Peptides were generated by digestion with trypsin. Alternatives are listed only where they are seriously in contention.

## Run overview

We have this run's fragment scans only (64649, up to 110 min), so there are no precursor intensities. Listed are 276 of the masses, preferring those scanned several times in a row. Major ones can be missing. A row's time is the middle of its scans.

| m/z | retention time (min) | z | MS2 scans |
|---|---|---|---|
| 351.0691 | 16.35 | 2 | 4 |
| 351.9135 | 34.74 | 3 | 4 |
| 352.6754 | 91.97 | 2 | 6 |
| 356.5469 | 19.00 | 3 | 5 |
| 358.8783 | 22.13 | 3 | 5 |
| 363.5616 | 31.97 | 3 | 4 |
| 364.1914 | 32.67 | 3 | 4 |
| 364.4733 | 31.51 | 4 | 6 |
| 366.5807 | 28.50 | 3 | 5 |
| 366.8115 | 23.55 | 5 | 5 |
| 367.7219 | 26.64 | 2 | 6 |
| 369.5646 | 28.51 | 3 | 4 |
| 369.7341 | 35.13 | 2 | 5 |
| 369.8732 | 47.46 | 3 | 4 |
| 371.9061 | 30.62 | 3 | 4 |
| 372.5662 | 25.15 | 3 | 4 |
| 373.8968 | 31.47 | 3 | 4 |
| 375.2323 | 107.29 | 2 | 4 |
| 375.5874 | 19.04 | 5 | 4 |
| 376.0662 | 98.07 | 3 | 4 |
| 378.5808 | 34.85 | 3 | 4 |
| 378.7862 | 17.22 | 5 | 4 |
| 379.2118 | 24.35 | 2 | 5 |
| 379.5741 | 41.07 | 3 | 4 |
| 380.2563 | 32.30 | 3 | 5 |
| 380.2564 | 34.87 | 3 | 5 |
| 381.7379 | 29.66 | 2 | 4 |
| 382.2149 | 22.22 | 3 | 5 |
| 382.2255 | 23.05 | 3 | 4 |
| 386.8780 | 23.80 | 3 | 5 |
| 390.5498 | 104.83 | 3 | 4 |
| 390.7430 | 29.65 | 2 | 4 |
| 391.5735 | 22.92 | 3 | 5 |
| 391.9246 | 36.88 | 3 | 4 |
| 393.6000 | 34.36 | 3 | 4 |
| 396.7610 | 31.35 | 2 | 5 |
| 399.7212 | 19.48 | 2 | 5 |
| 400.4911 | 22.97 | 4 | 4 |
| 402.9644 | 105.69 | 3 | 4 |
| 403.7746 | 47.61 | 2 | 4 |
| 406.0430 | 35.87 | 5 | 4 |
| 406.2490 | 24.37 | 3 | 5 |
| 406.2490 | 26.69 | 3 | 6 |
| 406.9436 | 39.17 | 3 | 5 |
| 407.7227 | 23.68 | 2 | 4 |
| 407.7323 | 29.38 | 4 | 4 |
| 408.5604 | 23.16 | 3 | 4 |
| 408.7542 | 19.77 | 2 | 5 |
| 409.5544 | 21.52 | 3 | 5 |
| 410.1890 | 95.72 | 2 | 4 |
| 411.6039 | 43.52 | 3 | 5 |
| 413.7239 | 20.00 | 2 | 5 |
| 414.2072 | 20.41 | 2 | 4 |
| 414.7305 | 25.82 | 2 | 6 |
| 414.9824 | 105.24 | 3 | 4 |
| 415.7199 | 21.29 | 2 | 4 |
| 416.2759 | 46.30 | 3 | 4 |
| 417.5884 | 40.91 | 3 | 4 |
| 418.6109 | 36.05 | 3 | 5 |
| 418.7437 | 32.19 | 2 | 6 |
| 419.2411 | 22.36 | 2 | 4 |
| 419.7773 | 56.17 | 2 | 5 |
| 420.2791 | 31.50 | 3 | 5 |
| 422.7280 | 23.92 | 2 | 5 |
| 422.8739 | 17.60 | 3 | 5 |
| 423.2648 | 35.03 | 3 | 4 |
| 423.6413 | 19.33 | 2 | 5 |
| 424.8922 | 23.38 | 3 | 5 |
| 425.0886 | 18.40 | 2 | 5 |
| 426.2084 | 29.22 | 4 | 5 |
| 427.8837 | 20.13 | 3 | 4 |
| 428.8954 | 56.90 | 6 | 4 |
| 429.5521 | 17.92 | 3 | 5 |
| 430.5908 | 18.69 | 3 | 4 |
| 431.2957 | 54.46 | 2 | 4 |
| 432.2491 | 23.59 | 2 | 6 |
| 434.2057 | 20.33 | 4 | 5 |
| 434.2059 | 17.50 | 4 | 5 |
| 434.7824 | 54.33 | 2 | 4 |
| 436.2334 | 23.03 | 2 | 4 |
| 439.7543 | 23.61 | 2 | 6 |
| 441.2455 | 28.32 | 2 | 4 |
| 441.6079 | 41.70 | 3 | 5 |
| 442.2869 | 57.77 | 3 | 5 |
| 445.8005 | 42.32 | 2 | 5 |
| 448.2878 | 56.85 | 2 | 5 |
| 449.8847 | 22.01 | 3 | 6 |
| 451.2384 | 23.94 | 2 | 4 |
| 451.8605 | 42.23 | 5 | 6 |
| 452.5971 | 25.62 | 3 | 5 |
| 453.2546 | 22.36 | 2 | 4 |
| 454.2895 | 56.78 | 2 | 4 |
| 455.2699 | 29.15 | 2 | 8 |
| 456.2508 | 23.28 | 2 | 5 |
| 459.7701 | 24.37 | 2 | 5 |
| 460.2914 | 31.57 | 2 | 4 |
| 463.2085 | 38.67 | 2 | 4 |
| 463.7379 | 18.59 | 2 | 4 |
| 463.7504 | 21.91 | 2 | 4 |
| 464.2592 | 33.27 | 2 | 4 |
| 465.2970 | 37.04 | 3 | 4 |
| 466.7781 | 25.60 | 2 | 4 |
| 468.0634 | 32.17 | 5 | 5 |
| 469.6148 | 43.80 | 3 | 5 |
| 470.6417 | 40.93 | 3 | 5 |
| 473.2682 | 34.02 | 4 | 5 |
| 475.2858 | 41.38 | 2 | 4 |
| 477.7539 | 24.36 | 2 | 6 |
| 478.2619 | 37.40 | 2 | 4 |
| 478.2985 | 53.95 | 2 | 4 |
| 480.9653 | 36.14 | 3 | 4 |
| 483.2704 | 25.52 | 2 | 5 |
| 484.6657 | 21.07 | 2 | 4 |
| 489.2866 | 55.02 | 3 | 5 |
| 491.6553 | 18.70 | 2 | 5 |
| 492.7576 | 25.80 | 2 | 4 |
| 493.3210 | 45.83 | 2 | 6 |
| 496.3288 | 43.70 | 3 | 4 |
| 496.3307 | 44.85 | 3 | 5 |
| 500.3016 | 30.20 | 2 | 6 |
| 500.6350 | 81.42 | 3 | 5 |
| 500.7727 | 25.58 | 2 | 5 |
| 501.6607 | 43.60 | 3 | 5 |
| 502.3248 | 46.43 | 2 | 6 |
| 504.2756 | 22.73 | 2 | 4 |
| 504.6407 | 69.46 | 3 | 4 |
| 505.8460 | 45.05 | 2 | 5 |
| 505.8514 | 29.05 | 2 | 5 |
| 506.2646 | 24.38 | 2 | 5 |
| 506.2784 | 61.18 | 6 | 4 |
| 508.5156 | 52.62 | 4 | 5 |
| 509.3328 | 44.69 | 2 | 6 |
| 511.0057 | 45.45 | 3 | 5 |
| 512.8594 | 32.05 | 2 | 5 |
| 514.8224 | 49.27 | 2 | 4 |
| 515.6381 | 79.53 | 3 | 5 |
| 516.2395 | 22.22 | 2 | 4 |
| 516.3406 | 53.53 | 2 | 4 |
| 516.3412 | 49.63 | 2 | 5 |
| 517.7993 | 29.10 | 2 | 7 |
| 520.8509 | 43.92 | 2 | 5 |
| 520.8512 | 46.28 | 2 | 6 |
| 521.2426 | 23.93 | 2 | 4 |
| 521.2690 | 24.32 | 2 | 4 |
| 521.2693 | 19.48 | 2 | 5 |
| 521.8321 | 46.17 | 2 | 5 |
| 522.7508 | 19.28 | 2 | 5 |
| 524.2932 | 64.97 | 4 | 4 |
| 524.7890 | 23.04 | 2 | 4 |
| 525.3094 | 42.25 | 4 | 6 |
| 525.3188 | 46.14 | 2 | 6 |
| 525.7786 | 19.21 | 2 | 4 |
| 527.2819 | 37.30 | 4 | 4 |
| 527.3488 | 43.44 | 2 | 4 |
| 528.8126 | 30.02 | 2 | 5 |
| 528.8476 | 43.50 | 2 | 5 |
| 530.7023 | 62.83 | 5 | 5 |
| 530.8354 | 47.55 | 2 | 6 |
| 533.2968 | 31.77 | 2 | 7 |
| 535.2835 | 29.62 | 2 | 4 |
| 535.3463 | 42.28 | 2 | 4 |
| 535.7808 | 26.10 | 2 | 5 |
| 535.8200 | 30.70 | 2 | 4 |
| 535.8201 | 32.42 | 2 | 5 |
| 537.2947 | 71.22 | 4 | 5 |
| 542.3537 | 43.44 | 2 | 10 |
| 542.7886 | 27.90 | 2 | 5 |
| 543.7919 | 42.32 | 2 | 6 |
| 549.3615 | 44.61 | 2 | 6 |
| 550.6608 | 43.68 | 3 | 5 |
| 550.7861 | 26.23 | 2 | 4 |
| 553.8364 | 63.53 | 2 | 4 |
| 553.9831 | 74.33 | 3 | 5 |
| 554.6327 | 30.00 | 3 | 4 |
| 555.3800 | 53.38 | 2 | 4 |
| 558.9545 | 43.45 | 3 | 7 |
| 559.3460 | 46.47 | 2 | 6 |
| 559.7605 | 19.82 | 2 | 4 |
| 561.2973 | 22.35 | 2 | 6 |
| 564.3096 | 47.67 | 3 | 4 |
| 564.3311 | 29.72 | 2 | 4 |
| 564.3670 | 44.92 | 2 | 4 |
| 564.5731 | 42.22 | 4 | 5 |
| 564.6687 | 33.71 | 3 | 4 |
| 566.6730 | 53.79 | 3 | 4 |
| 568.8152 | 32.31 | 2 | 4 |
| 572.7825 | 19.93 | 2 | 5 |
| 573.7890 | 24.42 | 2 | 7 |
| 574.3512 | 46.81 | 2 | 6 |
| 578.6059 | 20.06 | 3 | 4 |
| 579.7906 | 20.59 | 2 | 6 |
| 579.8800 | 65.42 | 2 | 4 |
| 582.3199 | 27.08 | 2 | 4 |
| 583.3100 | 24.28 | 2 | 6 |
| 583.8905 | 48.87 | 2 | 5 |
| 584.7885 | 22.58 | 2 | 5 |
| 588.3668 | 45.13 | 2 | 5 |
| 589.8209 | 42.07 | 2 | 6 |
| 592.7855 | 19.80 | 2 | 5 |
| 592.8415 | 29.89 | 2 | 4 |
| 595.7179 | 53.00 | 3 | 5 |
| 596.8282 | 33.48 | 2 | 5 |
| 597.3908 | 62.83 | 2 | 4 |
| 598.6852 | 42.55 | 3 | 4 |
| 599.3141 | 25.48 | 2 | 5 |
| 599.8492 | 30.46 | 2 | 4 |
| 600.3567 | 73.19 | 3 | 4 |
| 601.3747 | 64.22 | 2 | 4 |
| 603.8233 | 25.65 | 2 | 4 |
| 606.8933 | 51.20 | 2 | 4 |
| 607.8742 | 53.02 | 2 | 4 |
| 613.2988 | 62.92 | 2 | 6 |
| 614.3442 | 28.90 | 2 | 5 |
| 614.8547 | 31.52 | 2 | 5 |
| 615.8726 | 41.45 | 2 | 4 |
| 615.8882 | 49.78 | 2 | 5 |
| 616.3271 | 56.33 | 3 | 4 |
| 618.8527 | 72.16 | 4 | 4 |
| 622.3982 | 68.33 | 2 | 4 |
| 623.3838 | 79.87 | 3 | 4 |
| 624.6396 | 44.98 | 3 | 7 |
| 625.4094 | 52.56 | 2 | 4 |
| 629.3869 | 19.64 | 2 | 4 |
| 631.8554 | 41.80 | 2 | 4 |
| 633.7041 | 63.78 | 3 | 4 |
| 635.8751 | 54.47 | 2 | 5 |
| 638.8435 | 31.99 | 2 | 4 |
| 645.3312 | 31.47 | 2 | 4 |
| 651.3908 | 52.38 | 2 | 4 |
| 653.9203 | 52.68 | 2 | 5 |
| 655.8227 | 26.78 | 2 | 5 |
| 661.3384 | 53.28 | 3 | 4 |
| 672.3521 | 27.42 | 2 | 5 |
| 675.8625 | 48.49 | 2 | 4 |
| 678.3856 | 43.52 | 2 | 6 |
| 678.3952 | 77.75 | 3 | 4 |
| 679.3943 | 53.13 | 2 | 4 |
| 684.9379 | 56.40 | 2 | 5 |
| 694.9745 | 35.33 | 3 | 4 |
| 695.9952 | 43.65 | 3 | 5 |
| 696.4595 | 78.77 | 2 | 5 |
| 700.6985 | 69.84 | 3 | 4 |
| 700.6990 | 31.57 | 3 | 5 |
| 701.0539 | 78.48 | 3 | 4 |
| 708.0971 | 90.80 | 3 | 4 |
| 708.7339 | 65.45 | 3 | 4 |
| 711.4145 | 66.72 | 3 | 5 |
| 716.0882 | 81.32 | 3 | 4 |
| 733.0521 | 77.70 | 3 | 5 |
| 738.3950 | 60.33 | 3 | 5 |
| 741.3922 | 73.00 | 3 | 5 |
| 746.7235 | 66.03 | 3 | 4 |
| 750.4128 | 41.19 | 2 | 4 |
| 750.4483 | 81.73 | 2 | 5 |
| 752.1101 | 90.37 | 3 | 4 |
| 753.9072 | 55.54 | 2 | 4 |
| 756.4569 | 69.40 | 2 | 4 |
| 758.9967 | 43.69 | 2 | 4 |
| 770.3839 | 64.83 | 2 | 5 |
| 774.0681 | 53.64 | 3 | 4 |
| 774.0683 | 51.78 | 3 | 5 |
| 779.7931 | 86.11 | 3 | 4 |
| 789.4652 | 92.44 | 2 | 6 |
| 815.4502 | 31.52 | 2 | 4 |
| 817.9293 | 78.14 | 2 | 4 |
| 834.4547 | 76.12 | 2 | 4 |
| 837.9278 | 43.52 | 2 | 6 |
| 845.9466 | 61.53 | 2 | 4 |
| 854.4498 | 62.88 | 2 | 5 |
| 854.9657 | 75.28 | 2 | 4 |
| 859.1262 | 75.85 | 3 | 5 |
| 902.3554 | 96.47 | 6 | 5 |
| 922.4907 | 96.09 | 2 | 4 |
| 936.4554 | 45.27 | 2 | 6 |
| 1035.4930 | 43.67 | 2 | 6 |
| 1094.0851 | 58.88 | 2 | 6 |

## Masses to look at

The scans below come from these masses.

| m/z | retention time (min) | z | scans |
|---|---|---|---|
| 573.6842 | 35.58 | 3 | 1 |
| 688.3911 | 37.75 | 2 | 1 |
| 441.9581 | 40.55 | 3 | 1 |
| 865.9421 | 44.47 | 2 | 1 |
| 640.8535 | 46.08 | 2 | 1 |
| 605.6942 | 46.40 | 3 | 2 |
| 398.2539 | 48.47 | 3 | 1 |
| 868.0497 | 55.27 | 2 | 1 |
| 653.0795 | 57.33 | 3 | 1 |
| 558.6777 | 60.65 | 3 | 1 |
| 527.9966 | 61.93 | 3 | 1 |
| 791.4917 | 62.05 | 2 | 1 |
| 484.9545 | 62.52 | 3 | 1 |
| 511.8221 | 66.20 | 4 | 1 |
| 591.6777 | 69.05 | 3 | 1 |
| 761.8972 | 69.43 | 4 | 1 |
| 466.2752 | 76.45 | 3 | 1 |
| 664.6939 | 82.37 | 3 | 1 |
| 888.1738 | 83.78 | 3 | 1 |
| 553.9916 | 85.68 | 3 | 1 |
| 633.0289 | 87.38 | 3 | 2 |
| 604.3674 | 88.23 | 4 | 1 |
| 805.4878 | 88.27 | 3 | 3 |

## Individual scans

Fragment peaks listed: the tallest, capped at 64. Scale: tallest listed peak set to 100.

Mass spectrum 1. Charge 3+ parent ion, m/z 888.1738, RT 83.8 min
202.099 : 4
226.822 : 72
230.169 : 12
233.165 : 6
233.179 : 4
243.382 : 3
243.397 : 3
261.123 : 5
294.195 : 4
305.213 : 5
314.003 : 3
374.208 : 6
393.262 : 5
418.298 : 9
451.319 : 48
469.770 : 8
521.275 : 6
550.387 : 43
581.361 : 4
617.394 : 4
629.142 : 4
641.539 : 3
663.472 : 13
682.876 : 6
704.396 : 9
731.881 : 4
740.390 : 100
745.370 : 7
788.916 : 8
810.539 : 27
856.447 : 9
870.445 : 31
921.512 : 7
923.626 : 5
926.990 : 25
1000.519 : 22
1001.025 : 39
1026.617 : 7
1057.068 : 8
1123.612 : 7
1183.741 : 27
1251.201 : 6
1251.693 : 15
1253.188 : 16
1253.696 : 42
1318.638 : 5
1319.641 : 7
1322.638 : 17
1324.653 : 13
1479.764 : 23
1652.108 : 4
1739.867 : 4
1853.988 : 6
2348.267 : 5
What each peak is: 451.319 [y1], 550.387 [y2], 663.472 [y3], 810.539 [y4], 923.626 [y5], 1183.741 [y7], 418.298 [b1], 581.361 [b2], 469.770 [b5^2+], 682.876 [b9^2+], 1479.764 [b10], 740.390 [b10^2+], 788.916 [b11^2+], 870.445 [b12^2+], 926.990 [b13^2+], 1000.519 [b14^2+], 1057.068 [b15^2+], 921.512 [b5-NH3], 731.881 [b10-NH3^2+], 261.123 [int. PY], 374.208 [int. PYI], 521.275 [int. PYIF], 305.213 [cleaved tag], 1001.025 [b14^2+ isotope]
Assignment: (+304.21)-LYSNRPTVEDPYIFIVK(+304.21)
Confidence in the match: very strong

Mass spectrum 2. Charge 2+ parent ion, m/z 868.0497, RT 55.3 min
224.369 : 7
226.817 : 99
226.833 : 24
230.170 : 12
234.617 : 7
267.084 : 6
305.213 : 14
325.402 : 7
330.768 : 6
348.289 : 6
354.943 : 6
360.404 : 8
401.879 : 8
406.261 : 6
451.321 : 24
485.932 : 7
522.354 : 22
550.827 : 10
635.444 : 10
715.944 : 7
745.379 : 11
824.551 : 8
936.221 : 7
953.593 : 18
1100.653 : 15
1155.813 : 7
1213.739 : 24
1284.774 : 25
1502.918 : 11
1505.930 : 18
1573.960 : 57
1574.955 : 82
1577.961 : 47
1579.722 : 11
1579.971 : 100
What each peak is: 451.321 [y1], 522.354 [y2], 635.444 [y3], 824.551 [b2], 953.593 [b3], 1100.653 [b4], 550.827 [b4^2+], 1213.739 [b5], 1284.774 [b6], 305.213 [cleaved tag]
Assignment: (+304.21)-SK(+304.21)EFIAK(+304.21)
Confidence in the match: strong

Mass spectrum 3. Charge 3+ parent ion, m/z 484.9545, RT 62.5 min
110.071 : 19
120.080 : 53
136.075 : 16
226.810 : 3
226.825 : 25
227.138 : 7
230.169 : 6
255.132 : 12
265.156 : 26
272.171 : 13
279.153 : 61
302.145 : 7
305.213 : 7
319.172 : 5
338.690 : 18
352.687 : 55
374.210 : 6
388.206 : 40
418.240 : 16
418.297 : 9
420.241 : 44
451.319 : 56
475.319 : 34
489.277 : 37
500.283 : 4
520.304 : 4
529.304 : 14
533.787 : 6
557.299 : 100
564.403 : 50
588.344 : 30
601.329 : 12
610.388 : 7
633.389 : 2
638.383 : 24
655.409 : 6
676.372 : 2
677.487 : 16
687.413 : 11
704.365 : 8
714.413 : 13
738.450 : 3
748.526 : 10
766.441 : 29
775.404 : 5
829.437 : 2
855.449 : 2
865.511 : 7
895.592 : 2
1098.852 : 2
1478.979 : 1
What each peak is: 319.172 [y3], 418.240 [y4], 489.277 [y5], 588.344 [y6], 687.413 [y7], 418.297 [b1], 475.319 [b2], 638.383 [b3], 766.441 [b4], 865.511 [b5], 302.145 [y3-NH3], 610.388 [a3], 738.450 [a4], 136.075 [imm Y], 305.213 [cleaved tag]
Assignment: (+304.21)-LGYQVVAVSGR
Confidence in the match: very strong
Likely interfering peptide: (+304.21)-DHFAILK(+304.21)/3 at m/z 484.63, with 451.319 [y1], 557.299 [b2], 564.403 [y2], 677.487 [y3], 704.365 [b3], 748.526 [y4], 775.404 [b4], 895.592 [y5]

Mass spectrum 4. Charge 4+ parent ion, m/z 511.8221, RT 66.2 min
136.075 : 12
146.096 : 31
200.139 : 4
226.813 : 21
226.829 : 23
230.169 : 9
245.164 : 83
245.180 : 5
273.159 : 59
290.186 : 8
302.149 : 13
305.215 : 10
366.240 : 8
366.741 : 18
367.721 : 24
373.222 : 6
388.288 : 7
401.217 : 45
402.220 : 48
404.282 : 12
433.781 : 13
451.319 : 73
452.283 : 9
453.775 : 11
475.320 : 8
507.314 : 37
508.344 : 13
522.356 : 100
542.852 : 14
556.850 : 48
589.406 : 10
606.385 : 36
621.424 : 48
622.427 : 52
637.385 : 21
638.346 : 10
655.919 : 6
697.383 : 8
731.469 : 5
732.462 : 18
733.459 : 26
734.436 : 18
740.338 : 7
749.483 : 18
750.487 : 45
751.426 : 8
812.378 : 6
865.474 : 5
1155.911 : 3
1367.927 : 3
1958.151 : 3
What each peak is: 451.319 [y1], 637.385 [y3], 734.436 [y4], 367.721 [y4^2+], 433.781 [b2^2+], 507.314 [b3^2+], 556.850 [b4^2+], 606.385 [b5^2+], 655.919 [b6^2+], 305.215 [cleaved tag]
Assignment: (+304.21)-K(+304.21)EFVVVPGEK(+304.21)
Confidence in the match: strong

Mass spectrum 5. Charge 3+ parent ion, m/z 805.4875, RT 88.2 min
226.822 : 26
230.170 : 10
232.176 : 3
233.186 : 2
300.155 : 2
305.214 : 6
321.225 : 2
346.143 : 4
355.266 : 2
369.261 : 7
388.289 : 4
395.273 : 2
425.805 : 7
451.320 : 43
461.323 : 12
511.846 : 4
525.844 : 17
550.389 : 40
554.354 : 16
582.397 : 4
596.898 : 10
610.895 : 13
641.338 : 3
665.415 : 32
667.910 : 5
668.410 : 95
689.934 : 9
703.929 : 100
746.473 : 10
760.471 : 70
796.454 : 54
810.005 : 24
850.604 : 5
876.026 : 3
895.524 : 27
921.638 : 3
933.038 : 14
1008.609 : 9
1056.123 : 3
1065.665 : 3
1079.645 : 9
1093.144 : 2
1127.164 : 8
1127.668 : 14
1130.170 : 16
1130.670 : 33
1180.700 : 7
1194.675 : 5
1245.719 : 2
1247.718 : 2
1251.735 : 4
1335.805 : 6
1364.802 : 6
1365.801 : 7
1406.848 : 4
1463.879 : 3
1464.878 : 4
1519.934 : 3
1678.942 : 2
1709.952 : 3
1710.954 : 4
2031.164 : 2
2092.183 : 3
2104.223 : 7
What each peak is: 451.320 [y1], 550.389 [y2], 665.415 [y3], 796.454 [y4], 895.524 [y5], 1008.609 [y6], 1079.645 [y7], 1194.675 [y8], 369.261 [b1^2+], 850.604 [b2], 425.805 [b2^2+], 921.638 [b3], 461.323 [b3^2+], 525.844 [b4^2+], 554.354 [b5^2+], 610.895 [b6^2+], 1335.805 [b7], 668.410 [b7^2+], 1406.848 [b8], 703.929 [b8^2+], 1519.934 [b9], 760.471 [b9^2+], 810.005 [b10^2+], 933.038 [b12^2+], 300.155 [int. EGL], 346.143 [int. VMD], 305.214 [cleaved tag]
Assignment: (+304.21)-K(+304.21)LAEGLDALVMDVK(+304.21)
Confidence in the match: very strong

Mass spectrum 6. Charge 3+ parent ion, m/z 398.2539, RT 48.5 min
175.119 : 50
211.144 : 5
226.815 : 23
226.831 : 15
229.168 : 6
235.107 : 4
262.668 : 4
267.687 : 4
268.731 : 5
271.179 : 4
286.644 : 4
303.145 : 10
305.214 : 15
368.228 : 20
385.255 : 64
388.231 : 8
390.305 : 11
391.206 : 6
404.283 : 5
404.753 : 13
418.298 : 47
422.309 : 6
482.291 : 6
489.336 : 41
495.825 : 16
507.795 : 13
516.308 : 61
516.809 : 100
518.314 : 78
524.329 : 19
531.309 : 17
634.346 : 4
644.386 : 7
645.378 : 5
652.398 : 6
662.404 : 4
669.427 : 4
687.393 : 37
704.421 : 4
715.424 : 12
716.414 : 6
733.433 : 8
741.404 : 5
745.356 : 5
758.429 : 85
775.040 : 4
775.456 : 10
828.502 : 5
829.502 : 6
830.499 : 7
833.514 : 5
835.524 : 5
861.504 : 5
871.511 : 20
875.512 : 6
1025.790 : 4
What each peak is: 175.119 [y1], 385.255 [y3], 271.179 [y4^2+], 704.421 [y5], 775.456 [y6], 388.231 [y6^2+], 418.298 [b1], 489.336 [b2], 652.398 [b3], 404.753 [b4^2+], 368.228 [y3-NH3], 524.329 [y4-NH3], 262.668 [y4-NH3^2+], 687.393 [y5-NH3], 758.429 [y6-NH3], 390.305 [a1], 211.144 [int. PL], 235.107 [int. AY], 391.206 [int. AYR], 305.214 [cleaved tag]
Assignment: (+304.21)-LAYRPLR
Confidence in the match: strong

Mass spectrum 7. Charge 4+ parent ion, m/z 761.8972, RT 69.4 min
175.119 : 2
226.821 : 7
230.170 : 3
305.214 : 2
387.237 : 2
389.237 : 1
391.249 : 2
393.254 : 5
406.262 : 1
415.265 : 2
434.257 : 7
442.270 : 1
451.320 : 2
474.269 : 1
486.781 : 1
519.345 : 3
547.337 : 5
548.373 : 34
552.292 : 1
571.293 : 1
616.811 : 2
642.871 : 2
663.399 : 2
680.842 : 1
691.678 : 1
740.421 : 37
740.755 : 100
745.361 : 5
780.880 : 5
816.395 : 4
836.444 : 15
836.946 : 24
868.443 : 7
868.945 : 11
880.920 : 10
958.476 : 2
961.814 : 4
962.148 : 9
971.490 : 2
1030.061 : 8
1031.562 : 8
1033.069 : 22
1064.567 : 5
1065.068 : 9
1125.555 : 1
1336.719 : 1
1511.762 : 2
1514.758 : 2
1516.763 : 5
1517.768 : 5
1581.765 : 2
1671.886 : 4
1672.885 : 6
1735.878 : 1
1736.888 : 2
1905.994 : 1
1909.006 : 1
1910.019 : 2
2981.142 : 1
What each peak is: 175.119 [y1], 486.781 [y9^2+], 642.871 [y12^2+], 434.257 [b1], 552.292 [b6^2+], 616.811 [b7^2+], 680.842 [b8^2+], 745.361 [b9^2+], 780.880 [b10^2+], 816.395 [b11^2+], 880.920 [b12^2+], 571.293 [y5-NH3], 406.262 [a1], 305.214 [cleaved tag]
Assignment: (+304.21)-ERQEQQEQEAAELQAVTAIAEGRR
Confidence in the match: strong

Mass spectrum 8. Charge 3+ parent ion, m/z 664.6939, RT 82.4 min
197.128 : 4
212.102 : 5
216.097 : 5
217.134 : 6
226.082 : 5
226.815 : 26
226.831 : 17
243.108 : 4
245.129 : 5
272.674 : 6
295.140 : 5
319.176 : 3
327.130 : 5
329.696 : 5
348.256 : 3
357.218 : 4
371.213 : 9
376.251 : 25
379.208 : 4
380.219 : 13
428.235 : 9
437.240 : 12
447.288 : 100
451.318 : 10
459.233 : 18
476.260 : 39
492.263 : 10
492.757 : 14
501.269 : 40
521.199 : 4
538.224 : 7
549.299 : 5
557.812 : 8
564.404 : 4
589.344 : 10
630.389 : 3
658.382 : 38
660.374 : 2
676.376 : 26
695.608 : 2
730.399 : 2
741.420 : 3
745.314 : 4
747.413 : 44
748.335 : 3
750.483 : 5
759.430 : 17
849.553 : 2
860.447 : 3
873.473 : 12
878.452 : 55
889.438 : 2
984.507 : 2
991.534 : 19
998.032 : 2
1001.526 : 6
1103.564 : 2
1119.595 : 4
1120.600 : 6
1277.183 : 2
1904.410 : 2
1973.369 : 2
What each peak is: 379.208 [y3], 476.260 [y4], 589.344 [y5], 676.376 [y6], 747.413 [y7], 878.452 [y8], 991.534 [y9], 1119.595 [y10], 376.251 [b1], 447.288 [b2], 658.382 [b4], 759.430 [b5], 873.473 [b6], 1001.526 [b7], 459.233 [y4-NH3], 860.447 [y8-H2O], 741.420 [b5-H2O], 984.507 [b7-NH3], 348.256 [a1], 630.389 [a4], 212.102 [int. PN], 216.097 [int. NT], 243.108 [int. NQ], 245.129 [int. LM]
Assignment: (+304.21)-AAPNTNQLMASLPFGR
Confidence in the match: very strong

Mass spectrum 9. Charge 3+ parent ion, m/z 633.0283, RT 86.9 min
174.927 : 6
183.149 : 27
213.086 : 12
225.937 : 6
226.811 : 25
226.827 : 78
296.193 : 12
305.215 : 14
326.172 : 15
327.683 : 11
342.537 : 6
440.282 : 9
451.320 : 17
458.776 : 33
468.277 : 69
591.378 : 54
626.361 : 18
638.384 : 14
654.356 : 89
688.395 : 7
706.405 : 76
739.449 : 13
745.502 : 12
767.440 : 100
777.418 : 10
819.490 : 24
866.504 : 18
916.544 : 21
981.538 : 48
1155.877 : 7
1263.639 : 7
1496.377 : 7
What each peak is: 451.320 [y1], 591.378 [y3], 296.193 [y3^2+], 706.405 [y4], 819.490 [y5], 916.544 [y6], 458.776 [y6^2+], 468.277 [b1], 654.356 [b2], 767.440 [b3], 866.504 [b4], 981.538 [b5], 688.395 [y4-H2O], 440.282 [a1], 626.361 [a2], 739.449 [a3], 213.086 [int. DP], 326.172 [int. DPL], 305.215 [cleaved tag]
Assignment: (+304.21)-YWLVDPLDGT(-18.01)K(+304.21)
Confidence in the match: strong

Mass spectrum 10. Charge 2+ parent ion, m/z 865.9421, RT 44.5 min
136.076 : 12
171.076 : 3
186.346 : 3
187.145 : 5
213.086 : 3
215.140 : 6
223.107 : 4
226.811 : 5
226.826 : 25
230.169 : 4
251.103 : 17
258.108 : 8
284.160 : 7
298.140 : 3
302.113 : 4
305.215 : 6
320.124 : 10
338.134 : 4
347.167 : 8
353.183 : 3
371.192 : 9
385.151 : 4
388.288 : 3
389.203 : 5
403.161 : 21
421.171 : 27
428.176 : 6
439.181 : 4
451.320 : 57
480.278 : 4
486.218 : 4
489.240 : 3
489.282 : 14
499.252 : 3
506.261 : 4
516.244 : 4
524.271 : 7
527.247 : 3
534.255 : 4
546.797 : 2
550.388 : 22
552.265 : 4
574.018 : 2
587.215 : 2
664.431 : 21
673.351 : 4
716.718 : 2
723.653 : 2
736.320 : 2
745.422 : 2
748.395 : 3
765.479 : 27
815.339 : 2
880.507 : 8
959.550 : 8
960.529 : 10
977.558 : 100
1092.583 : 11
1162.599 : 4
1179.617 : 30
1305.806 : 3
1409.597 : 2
What each peak is: 451.320 [y1], 550.388 [y2], 664.431 [y3], 765.479 [y4], 880.507 [y5], 977.558 [y6], 489.282 [y6^2+], 1092.583 [y7], 546.797 [y7^2+], 1179.617 [y8], 251.103 [b2], 338.134 [b3], 439.181 [b4], 552.265 [b5], 959.550 [y6-H2O], 960.529 [y6-NH3], 480.278 [y6-H2O^2+], 1162.599 [y8-NH3], 320.124 [b3-H2O], 421.171 [b4-H2O], 534.255 [b5-H2O], 736.320 [b7-H2O], 223.107 [a2], 524.271 [a5], 187.145 [int. TI-CO], 213.086 [int. DP], 215.140 [int. TI], 389.203 [int. SSTI], 428.176 [int. PDTN], 527.247 [int. PDTNV], 136.076 [imm Y], 305.215 [cleaved tag]
Assignment: YSSTISDPDTNVK(+304.21)
Confidence in the match: very strong

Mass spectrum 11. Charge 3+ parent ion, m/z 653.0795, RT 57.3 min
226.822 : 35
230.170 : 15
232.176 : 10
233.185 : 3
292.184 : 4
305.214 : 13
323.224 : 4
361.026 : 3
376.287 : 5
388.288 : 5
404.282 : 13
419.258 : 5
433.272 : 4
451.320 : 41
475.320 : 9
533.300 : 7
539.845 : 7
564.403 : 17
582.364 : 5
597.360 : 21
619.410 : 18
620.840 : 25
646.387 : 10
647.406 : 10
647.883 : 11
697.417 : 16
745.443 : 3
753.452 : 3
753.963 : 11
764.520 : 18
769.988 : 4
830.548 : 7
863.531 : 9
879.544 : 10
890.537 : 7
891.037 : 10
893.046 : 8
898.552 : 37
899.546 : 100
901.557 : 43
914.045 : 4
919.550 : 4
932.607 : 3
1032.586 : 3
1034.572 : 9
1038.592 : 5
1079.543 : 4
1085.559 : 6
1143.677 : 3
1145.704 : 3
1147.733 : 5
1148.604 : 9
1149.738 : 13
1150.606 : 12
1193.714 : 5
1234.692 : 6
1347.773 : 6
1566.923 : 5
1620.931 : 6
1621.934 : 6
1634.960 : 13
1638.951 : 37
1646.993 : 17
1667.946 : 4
What each peak is: 451.320 [y1], 564.403 [y2], 764.520 [y4], 879.544 [y5], 769.988 [y8^2+], 419.258 [b1], 533.300 [b2], 646.387 [b3], 539.845 [b4^2+], 1193.714 [b5], 597.360 [b5^2+], 647.883 [b6^2+], 697.417 [b7^2+], 753.963 [b8^2+], 745.443 [b8-NH3^2+], 647.406 [precursor-NH3^3+], 305.214 [cleaved tag]
Assignment: (+304.21)-NNIK(+304.21)DTVIK(+304.21)
Confidence in the match: very strong

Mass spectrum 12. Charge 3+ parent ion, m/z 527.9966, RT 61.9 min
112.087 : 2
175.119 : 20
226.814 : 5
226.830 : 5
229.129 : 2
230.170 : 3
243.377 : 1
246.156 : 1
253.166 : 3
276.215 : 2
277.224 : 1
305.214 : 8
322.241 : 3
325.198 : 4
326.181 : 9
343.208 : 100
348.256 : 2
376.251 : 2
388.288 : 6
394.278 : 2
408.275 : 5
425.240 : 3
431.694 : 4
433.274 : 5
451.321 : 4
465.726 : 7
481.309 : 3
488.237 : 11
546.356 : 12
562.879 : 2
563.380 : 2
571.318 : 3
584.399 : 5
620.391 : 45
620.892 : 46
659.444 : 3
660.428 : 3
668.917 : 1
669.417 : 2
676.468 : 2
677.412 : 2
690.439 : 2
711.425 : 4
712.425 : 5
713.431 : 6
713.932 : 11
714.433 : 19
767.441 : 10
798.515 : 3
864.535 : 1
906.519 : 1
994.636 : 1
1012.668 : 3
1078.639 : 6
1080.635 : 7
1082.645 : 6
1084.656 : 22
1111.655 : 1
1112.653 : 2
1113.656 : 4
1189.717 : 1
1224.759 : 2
What each peak is: 175.119 [y1], 246.156 [y2], 343.208 [y3], 571.318 [y5], 767.441 [y7], 376.251 [b1], 433.274 [b2], 546.356 [b3], 659.444 [b4], 408.275 [b5^2+], 562.879 [b8^2+], 620.391 [b9^2+], 668.917 [b10^2+], 229.129 [y2-NH3], 325.198 [y3-H2O], 326.181 [y3-NH3], 906.519 [y8-NH3], 798.515 [b5-NH3], 994.636 [b7-NH3], 348.256 [a1], 425.240 [int. PVLD], 112.087 [imm R-NH3], 305.214 [cleaved tag], 563.380 [b8^2+ isotope], 620.892 [b9^2+ isotope], 669.417 [b10^2+ isotope]
Assignment: (+304.21)-AGIIRPVLDPAR
Confidence in the match: very strong

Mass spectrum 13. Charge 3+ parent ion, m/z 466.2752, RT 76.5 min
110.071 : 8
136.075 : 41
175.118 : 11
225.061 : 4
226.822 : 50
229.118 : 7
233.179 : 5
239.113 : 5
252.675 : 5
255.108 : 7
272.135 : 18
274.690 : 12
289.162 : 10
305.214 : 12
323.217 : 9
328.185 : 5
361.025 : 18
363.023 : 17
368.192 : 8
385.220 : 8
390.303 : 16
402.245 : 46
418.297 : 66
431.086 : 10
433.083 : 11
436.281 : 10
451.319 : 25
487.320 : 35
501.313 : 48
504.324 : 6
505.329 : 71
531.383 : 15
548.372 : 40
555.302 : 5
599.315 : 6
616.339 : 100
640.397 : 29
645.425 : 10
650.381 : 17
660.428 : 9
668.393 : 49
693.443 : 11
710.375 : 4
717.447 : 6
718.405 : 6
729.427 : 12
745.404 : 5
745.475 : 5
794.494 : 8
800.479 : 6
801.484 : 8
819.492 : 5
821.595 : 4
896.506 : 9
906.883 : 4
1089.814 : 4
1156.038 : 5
What each peak is: 175.118 [y1], 289.162 [y2], 402.245 [y3], 501.313 [y4], 616.339 [y5], 729.427 [y6], 418.297 [b1], 505.329 [b2], 668.393 [b3], 896.506 [b5], 272.135 [y2-NH3], 385.220 [y3-NH3], 599.315 [y5-NH3], 487.320 [b2-H2O], 650.381 [b3-H2O], 390.303 [a1], 640.397 [a3], 229.118 [int. ID], 328.185 [int. IDV], 136.075 [imm Y], 305.214 [cleaved tag]
Assignment: (+304.21)-ISYIDVLNR
Confidence in the match: very strong

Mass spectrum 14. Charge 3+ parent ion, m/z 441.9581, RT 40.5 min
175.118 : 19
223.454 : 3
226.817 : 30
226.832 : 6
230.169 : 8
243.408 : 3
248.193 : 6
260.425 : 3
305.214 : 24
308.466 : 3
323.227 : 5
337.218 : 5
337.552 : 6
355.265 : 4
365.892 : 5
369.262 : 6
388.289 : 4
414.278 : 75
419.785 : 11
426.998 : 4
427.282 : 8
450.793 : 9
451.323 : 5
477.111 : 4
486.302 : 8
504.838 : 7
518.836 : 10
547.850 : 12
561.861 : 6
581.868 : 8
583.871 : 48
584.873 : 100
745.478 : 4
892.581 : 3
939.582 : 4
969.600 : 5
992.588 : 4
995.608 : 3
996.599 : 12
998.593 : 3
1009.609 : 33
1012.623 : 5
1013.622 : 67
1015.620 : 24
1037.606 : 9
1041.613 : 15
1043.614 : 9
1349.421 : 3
What each peak is: none made
Assignment: no peptide assigned

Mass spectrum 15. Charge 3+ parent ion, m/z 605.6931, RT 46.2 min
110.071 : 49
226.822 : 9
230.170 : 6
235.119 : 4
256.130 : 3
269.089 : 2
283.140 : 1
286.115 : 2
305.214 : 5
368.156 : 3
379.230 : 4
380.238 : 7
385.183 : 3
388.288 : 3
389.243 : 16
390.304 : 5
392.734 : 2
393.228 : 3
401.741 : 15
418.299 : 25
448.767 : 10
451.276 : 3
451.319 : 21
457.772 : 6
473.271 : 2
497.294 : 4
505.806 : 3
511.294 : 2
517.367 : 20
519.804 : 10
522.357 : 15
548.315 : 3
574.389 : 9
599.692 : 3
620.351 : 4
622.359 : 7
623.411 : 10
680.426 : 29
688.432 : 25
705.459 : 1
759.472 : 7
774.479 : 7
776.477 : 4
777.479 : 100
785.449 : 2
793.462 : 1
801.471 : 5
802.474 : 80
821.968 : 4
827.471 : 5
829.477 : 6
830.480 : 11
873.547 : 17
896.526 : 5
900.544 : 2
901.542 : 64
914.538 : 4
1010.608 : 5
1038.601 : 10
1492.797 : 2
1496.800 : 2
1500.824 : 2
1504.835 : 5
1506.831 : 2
What each peak is: 451.319 [y1], 522.357 [y2], 623.411 [y3], 680.426 [y4], 777.479 [y5], 389.243 [y5^2+], 914.538 [y6], 457.772 [y6^2+], 418.299 [b1], 517.367 [b2], 574.389 [b3], 688.432 [b4], 802.474 [b5], 901.542 [b6], 1038.601 [b7], 519.804 [b7^2+], 759.472 [y5-H2O], 380.238 [y5-H2O^2+], 896.526 [y6-H2O], 448.767 [y6-H2O^2+], 785.449 [b5-NH3], 511.294 [b7-NH3^2+], 390.304 [a1], 774.479 [a5], 873.547 [a6], 1010.608 [a7], 599.692 [precursor-H2O^3+], 235.119 [int. HP], 256.130 [int. PGT], 286.115 [int. GNN], 385.183 [int. VGNN], 110.071 [imm H], 305.214 [cleaved tag]
Assignment: (+304.21)-IVGNNVHPGTAK(+304.21)
Confidence in the match: very strong

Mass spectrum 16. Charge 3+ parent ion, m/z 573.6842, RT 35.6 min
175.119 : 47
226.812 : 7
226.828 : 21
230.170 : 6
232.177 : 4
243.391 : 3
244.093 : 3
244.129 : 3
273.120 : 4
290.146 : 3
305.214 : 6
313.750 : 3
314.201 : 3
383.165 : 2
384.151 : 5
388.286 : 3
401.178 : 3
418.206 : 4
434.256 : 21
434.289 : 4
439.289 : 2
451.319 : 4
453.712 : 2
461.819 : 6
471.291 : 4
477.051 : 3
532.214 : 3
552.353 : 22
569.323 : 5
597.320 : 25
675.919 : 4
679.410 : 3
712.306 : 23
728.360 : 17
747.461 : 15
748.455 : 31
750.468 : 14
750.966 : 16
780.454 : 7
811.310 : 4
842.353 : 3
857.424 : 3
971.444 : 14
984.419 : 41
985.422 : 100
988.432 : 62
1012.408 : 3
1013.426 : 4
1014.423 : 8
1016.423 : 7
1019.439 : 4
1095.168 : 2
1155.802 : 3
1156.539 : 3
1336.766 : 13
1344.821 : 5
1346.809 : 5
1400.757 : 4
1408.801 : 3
What each peak is: none made
Assignment: no reliable match

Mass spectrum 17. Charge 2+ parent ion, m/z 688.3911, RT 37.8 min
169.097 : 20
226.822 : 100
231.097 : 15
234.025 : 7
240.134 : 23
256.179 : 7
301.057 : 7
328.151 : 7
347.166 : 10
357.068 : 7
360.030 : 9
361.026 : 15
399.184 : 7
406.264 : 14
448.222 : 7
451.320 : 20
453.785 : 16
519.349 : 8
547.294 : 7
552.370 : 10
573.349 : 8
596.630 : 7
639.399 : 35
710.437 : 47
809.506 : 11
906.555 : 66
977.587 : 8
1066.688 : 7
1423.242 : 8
What each peak is: 451.320 [y1], 552.370 [y2], 639.399 [y3], 710.437 [y4], 809.506 [y5], 906.555 [y6], 453.785 [y6^2+], 977.587 [y7], 573.349 [y9^2+], 231.097 [b2], 328.151 [b3], 399.184 [b4], 169.097 [int. PA], 240.134 [int. PAA]
Assignment: TEPAAPVASTK(+304.21)
Confidence in the match: very strong

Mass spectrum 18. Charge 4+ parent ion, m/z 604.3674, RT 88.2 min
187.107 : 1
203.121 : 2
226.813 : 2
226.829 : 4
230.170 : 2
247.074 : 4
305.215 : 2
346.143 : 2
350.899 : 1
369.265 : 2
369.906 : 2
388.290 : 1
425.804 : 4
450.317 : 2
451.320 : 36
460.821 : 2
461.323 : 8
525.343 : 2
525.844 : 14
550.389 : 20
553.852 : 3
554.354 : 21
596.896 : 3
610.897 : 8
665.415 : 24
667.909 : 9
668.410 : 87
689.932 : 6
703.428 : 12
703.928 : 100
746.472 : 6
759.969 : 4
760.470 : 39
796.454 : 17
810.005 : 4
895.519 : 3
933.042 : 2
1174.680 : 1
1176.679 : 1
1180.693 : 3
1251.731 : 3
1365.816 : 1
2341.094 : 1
The same neutral mass as scan 5, at another charge and at about the same time. Recurring here: scan 5's b9^2+, b10^2+, b12^2+, y1, y2, y3, y4 and y5.
What each peak is: 451.320 [y1], 550.389 [y2], 665.415 [y3], 796.454 [y4], 895.519 [y5], 369.265 [b1^2+], 425.804 [b2^2+], 461.323 [b3^2+], 525.844 [b4^2+], 554.354 [b5^2+], 610.897 [b6^2+], 668.410 [b7^2+], 703.928 [b8^2+], 760.470 [b9^2+], 810.005 [b10^2+], 933.042 [b12^2+], 247.074 [int. MD], 346.143 [int. VMD], 305.215 [cleaved tag]
Assignment: (+304.21)-K(+304.21)LAEGLDALVMDVK(+304.21)
Confidence in the match: very strong

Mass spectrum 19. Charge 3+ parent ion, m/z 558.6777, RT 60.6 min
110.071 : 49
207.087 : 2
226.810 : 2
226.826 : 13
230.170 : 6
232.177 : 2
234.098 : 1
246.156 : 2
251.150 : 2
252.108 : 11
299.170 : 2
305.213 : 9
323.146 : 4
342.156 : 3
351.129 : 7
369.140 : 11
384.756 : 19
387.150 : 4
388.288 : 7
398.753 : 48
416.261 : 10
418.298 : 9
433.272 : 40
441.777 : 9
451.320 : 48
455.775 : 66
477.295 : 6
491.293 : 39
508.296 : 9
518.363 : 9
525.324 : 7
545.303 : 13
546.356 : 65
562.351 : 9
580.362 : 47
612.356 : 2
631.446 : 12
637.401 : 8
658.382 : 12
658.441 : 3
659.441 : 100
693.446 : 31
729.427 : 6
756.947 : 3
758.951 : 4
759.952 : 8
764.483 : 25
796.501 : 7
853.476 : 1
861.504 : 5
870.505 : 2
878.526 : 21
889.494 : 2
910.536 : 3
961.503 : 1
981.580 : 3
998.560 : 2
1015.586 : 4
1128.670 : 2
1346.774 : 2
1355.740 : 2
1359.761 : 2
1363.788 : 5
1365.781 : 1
What each peak is: 451.320 [y1], 580.362 [y2], 693.446 [y3], 764.483 [y4], 878.526 [y5], 1015.586 [y6], 508.296 [y6^2+], 1128.670 [y7], 433.272 [b1], 546.356 [b2], 659.441 [b3], 796.501 [b4], 398.753 [b4^2+], 910.536 [b5], 455.775 [b5^2+], 981.580 [b6], 491.293 [b6^2+], 612.356 [b8^2+], 562.351 [y2-H2O], 861.504 [y5-NH3], 998.560 [y6-NH3], 518.363 [a2], 631.446 [a3], 251.150 [int. LH], 252.108 [int. HN], 299.170 [int. NAL], 323.146 [int. HNA], 110.071 [imm H], 305.213 [cleaved tag]
Assignment: (+304.21)-QLLHNALEK(+304.21)
Confidence in the match: very strong

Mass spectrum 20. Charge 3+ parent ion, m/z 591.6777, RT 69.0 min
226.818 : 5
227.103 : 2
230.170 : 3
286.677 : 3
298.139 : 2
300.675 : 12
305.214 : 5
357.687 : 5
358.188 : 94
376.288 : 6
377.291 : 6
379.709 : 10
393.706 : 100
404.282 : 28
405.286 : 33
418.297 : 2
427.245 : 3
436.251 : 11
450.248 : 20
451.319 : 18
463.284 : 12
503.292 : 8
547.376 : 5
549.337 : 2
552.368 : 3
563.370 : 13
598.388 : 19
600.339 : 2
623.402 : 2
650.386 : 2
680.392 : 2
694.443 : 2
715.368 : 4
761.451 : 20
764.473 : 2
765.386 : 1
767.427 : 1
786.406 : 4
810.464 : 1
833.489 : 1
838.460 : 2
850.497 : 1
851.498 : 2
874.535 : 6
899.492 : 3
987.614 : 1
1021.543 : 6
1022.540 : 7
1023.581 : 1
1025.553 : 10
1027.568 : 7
What each peak is: 451.319 [y1], 598.388 [y2], 761.451 [y3], 874.535 [y4], 987.614 [y5], 463.284 [b2], 600.339 [b3], 300.675 [b3^2+], 715.368 [b4], 358.188 [b4^2+], 786.406 [b5], 393.706 [b5^2+], 899.492 [b6], 450.248 [b6^2+], 305.214 [cleaved tag]
Assignment: (+304.21)-SAHDALIYFK(+304.21)
Confidence in the match: very strong
Likely interfering peptide: (+304.21)-IFDSALGR/2 at m/z 591.84, with 503.292 [y5], 680.392 [b3], 765.386 [y7], 767.427 [b4], 838.460 [b5]

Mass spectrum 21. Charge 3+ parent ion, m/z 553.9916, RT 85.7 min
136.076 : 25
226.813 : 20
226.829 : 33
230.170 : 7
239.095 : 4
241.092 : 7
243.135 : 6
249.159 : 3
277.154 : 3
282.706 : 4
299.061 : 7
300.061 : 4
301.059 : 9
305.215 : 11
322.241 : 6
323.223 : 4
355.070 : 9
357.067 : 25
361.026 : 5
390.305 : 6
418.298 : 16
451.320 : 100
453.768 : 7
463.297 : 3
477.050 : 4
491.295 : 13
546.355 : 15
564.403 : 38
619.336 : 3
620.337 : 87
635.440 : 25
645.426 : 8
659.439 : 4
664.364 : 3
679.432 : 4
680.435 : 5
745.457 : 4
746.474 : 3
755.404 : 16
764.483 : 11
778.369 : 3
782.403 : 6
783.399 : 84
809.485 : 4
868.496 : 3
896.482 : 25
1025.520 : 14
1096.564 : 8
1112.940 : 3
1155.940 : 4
What each peak is: 451.320 [y1], 564.403 [y2], 282.706 [y2^2+], 635.440 [y3], 764.483 [y4], 491.295 [b1], 620.337 [b2], 783.399 [b3], 896.482 [b4], 1025.520 [b5], 1096.564 [b6], 746.474 [y4-H2O], 463.297 [a1], 755.404 [a3], 243.135 [int. LE], 249.159 [int. YL-CO], 277.154 [int. YL], 136.076 [imm Y], 305.215 [cleaved tag]
Assignment: (+304.21)-WEYLEALK(+304.21)
Confidence in the match: very strong

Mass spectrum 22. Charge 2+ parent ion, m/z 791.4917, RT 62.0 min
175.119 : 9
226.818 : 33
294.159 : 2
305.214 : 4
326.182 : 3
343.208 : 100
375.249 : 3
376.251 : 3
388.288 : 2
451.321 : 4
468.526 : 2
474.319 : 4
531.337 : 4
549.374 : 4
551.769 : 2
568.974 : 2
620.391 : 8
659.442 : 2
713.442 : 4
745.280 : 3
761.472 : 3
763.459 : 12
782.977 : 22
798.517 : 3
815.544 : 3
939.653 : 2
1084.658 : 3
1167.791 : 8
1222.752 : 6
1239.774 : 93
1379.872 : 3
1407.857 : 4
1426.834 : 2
Same neutral mass as scan 12, in a different charge state and at about the same time. Shared peaks include scan 12's b1, b4, b9^2+, y1 and y3.
What each peak is: 175.119 [y1], 343.208 [y3], 376.251 [b1], 659.442 [b4], 815.544 [b5], 1239.774 [b9], 620.391 [b9^2+], 1407.857 [b11], 326.182 [y3-NH3], 798.517 [b5-NH3], 1222.752 [b9-NH3], 1379.872 [a11], 782.977 [precursor-NH3^2+], 305.214 [cleaved tag]
Assignment: (+304.21)-AGIIRPVLDPAR
Confidence in the match: strong

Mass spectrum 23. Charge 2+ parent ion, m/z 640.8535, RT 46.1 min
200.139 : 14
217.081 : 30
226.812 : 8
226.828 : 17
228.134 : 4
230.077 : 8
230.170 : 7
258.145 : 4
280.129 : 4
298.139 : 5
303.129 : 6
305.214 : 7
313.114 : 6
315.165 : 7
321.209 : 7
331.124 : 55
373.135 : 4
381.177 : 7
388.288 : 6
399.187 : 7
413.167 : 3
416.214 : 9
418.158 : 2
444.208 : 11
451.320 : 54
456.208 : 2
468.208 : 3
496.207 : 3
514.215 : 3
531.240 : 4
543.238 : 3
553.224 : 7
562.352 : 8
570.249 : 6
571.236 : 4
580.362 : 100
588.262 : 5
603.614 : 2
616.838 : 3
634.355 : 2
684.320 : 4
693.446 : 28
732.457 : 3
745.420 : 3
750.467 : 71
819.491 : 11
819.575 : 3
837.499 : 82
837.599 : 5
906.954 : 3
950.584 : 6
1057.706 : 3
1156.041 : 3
What each peak is: 451.320 [y1], 580.362 [y2], 693.446 [y3], 750.467 [y4], 837.499 [y5], 950.584 [y6], 217.081 [b2], 331.124 [b3], 444.208 [b4], 531.240 [b5], 588.262 [b6], 562.352 [y2-H2O], 732.457 [y4-H2O], 819.491 [y5-H2O], 313.114 [b3-H2O], 514.215 [b5-NH3], 570.249 [b6-H2O], 571.236 [b6-NH3], 684.320 [b7-NH3], 303.129 [a3], 416.214 [a4], 200.139 [int. NL-CO], 228.134 [int. NL], 230.077 [int. DN], 258.145 [int. LSG], 315.165 [int. NLS], 305.214 [cleaved tag]
Assignment: TDNLSGIEK(+304.21)
Confidence in the match: very strong

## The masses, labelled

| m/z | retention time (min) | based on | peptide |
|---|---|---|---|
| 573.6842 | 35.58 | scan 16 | not assigned |
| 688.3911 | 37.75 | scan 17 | TEPAAPVASTK(+304.21) |
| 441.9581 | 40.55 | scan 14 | not assigned |
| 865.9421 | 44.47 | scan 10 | YSSTISDPDTNVK(+304.21) |
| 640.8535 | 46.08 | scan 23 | TDNLSGIEK(+304.21) |
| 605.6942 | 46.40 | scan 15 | (+304.21)-IVGNNVHPGTAK(+304.21) |
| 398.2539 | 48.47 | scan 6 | (+304.21)-LAYRPLR |
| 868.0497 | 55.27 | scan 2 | (+304.21)-SK(+304.21)EFIAK(+304.21) |
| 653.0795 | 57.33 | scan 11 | (+304.21)-NNIK(+304.21)DTVIK(+304.21) |
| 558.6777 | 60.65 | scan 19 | (+304.21)-QLLHNALEK(+304.21) |
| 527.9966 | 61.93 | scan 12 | (+304.21)-AGIIRPVLDPAR |
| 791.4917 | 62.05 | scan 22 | (+304.21)-AGIIRPVLDPAR |
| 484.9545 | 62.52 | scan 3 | (+304.21)-LGYQVVAVSGR |
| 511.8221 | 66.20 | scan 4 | (+304.21)-K(+304.21)EFVVVPGEK(+304.21) |
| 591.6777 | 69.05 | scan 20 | (+304.21)-SAHDALIYFK(+304.21) |
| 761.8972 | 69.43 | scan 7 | (+304.21)-ERQEQQEQEAAELQAVTAIAEGRR |
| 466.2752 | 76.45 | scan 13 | (+304.21)-ISYIDVLNR |
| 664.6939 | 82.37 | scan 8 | (+304.21)-AAPNTNQLMASLPFGR |
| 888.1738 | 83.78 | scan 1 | (+304.21)-LYSNRPTVEDPYIFIVK(+304.21) |
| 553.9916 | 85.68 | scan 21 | (+304.21)-WEYLEALK(+304.21) |
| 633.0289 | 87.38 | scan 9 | (+304.21)-YWLVDPLDGT(-18.01)K(+304.21) |
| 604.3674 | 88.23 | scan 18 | (+304.21)-K(+304.21)LAEGLDALVMDVK(+304.21) |
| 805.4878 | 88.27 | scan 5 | (+304.21)-K(+304.21)LAEGLDALVMDVK(+304.21) |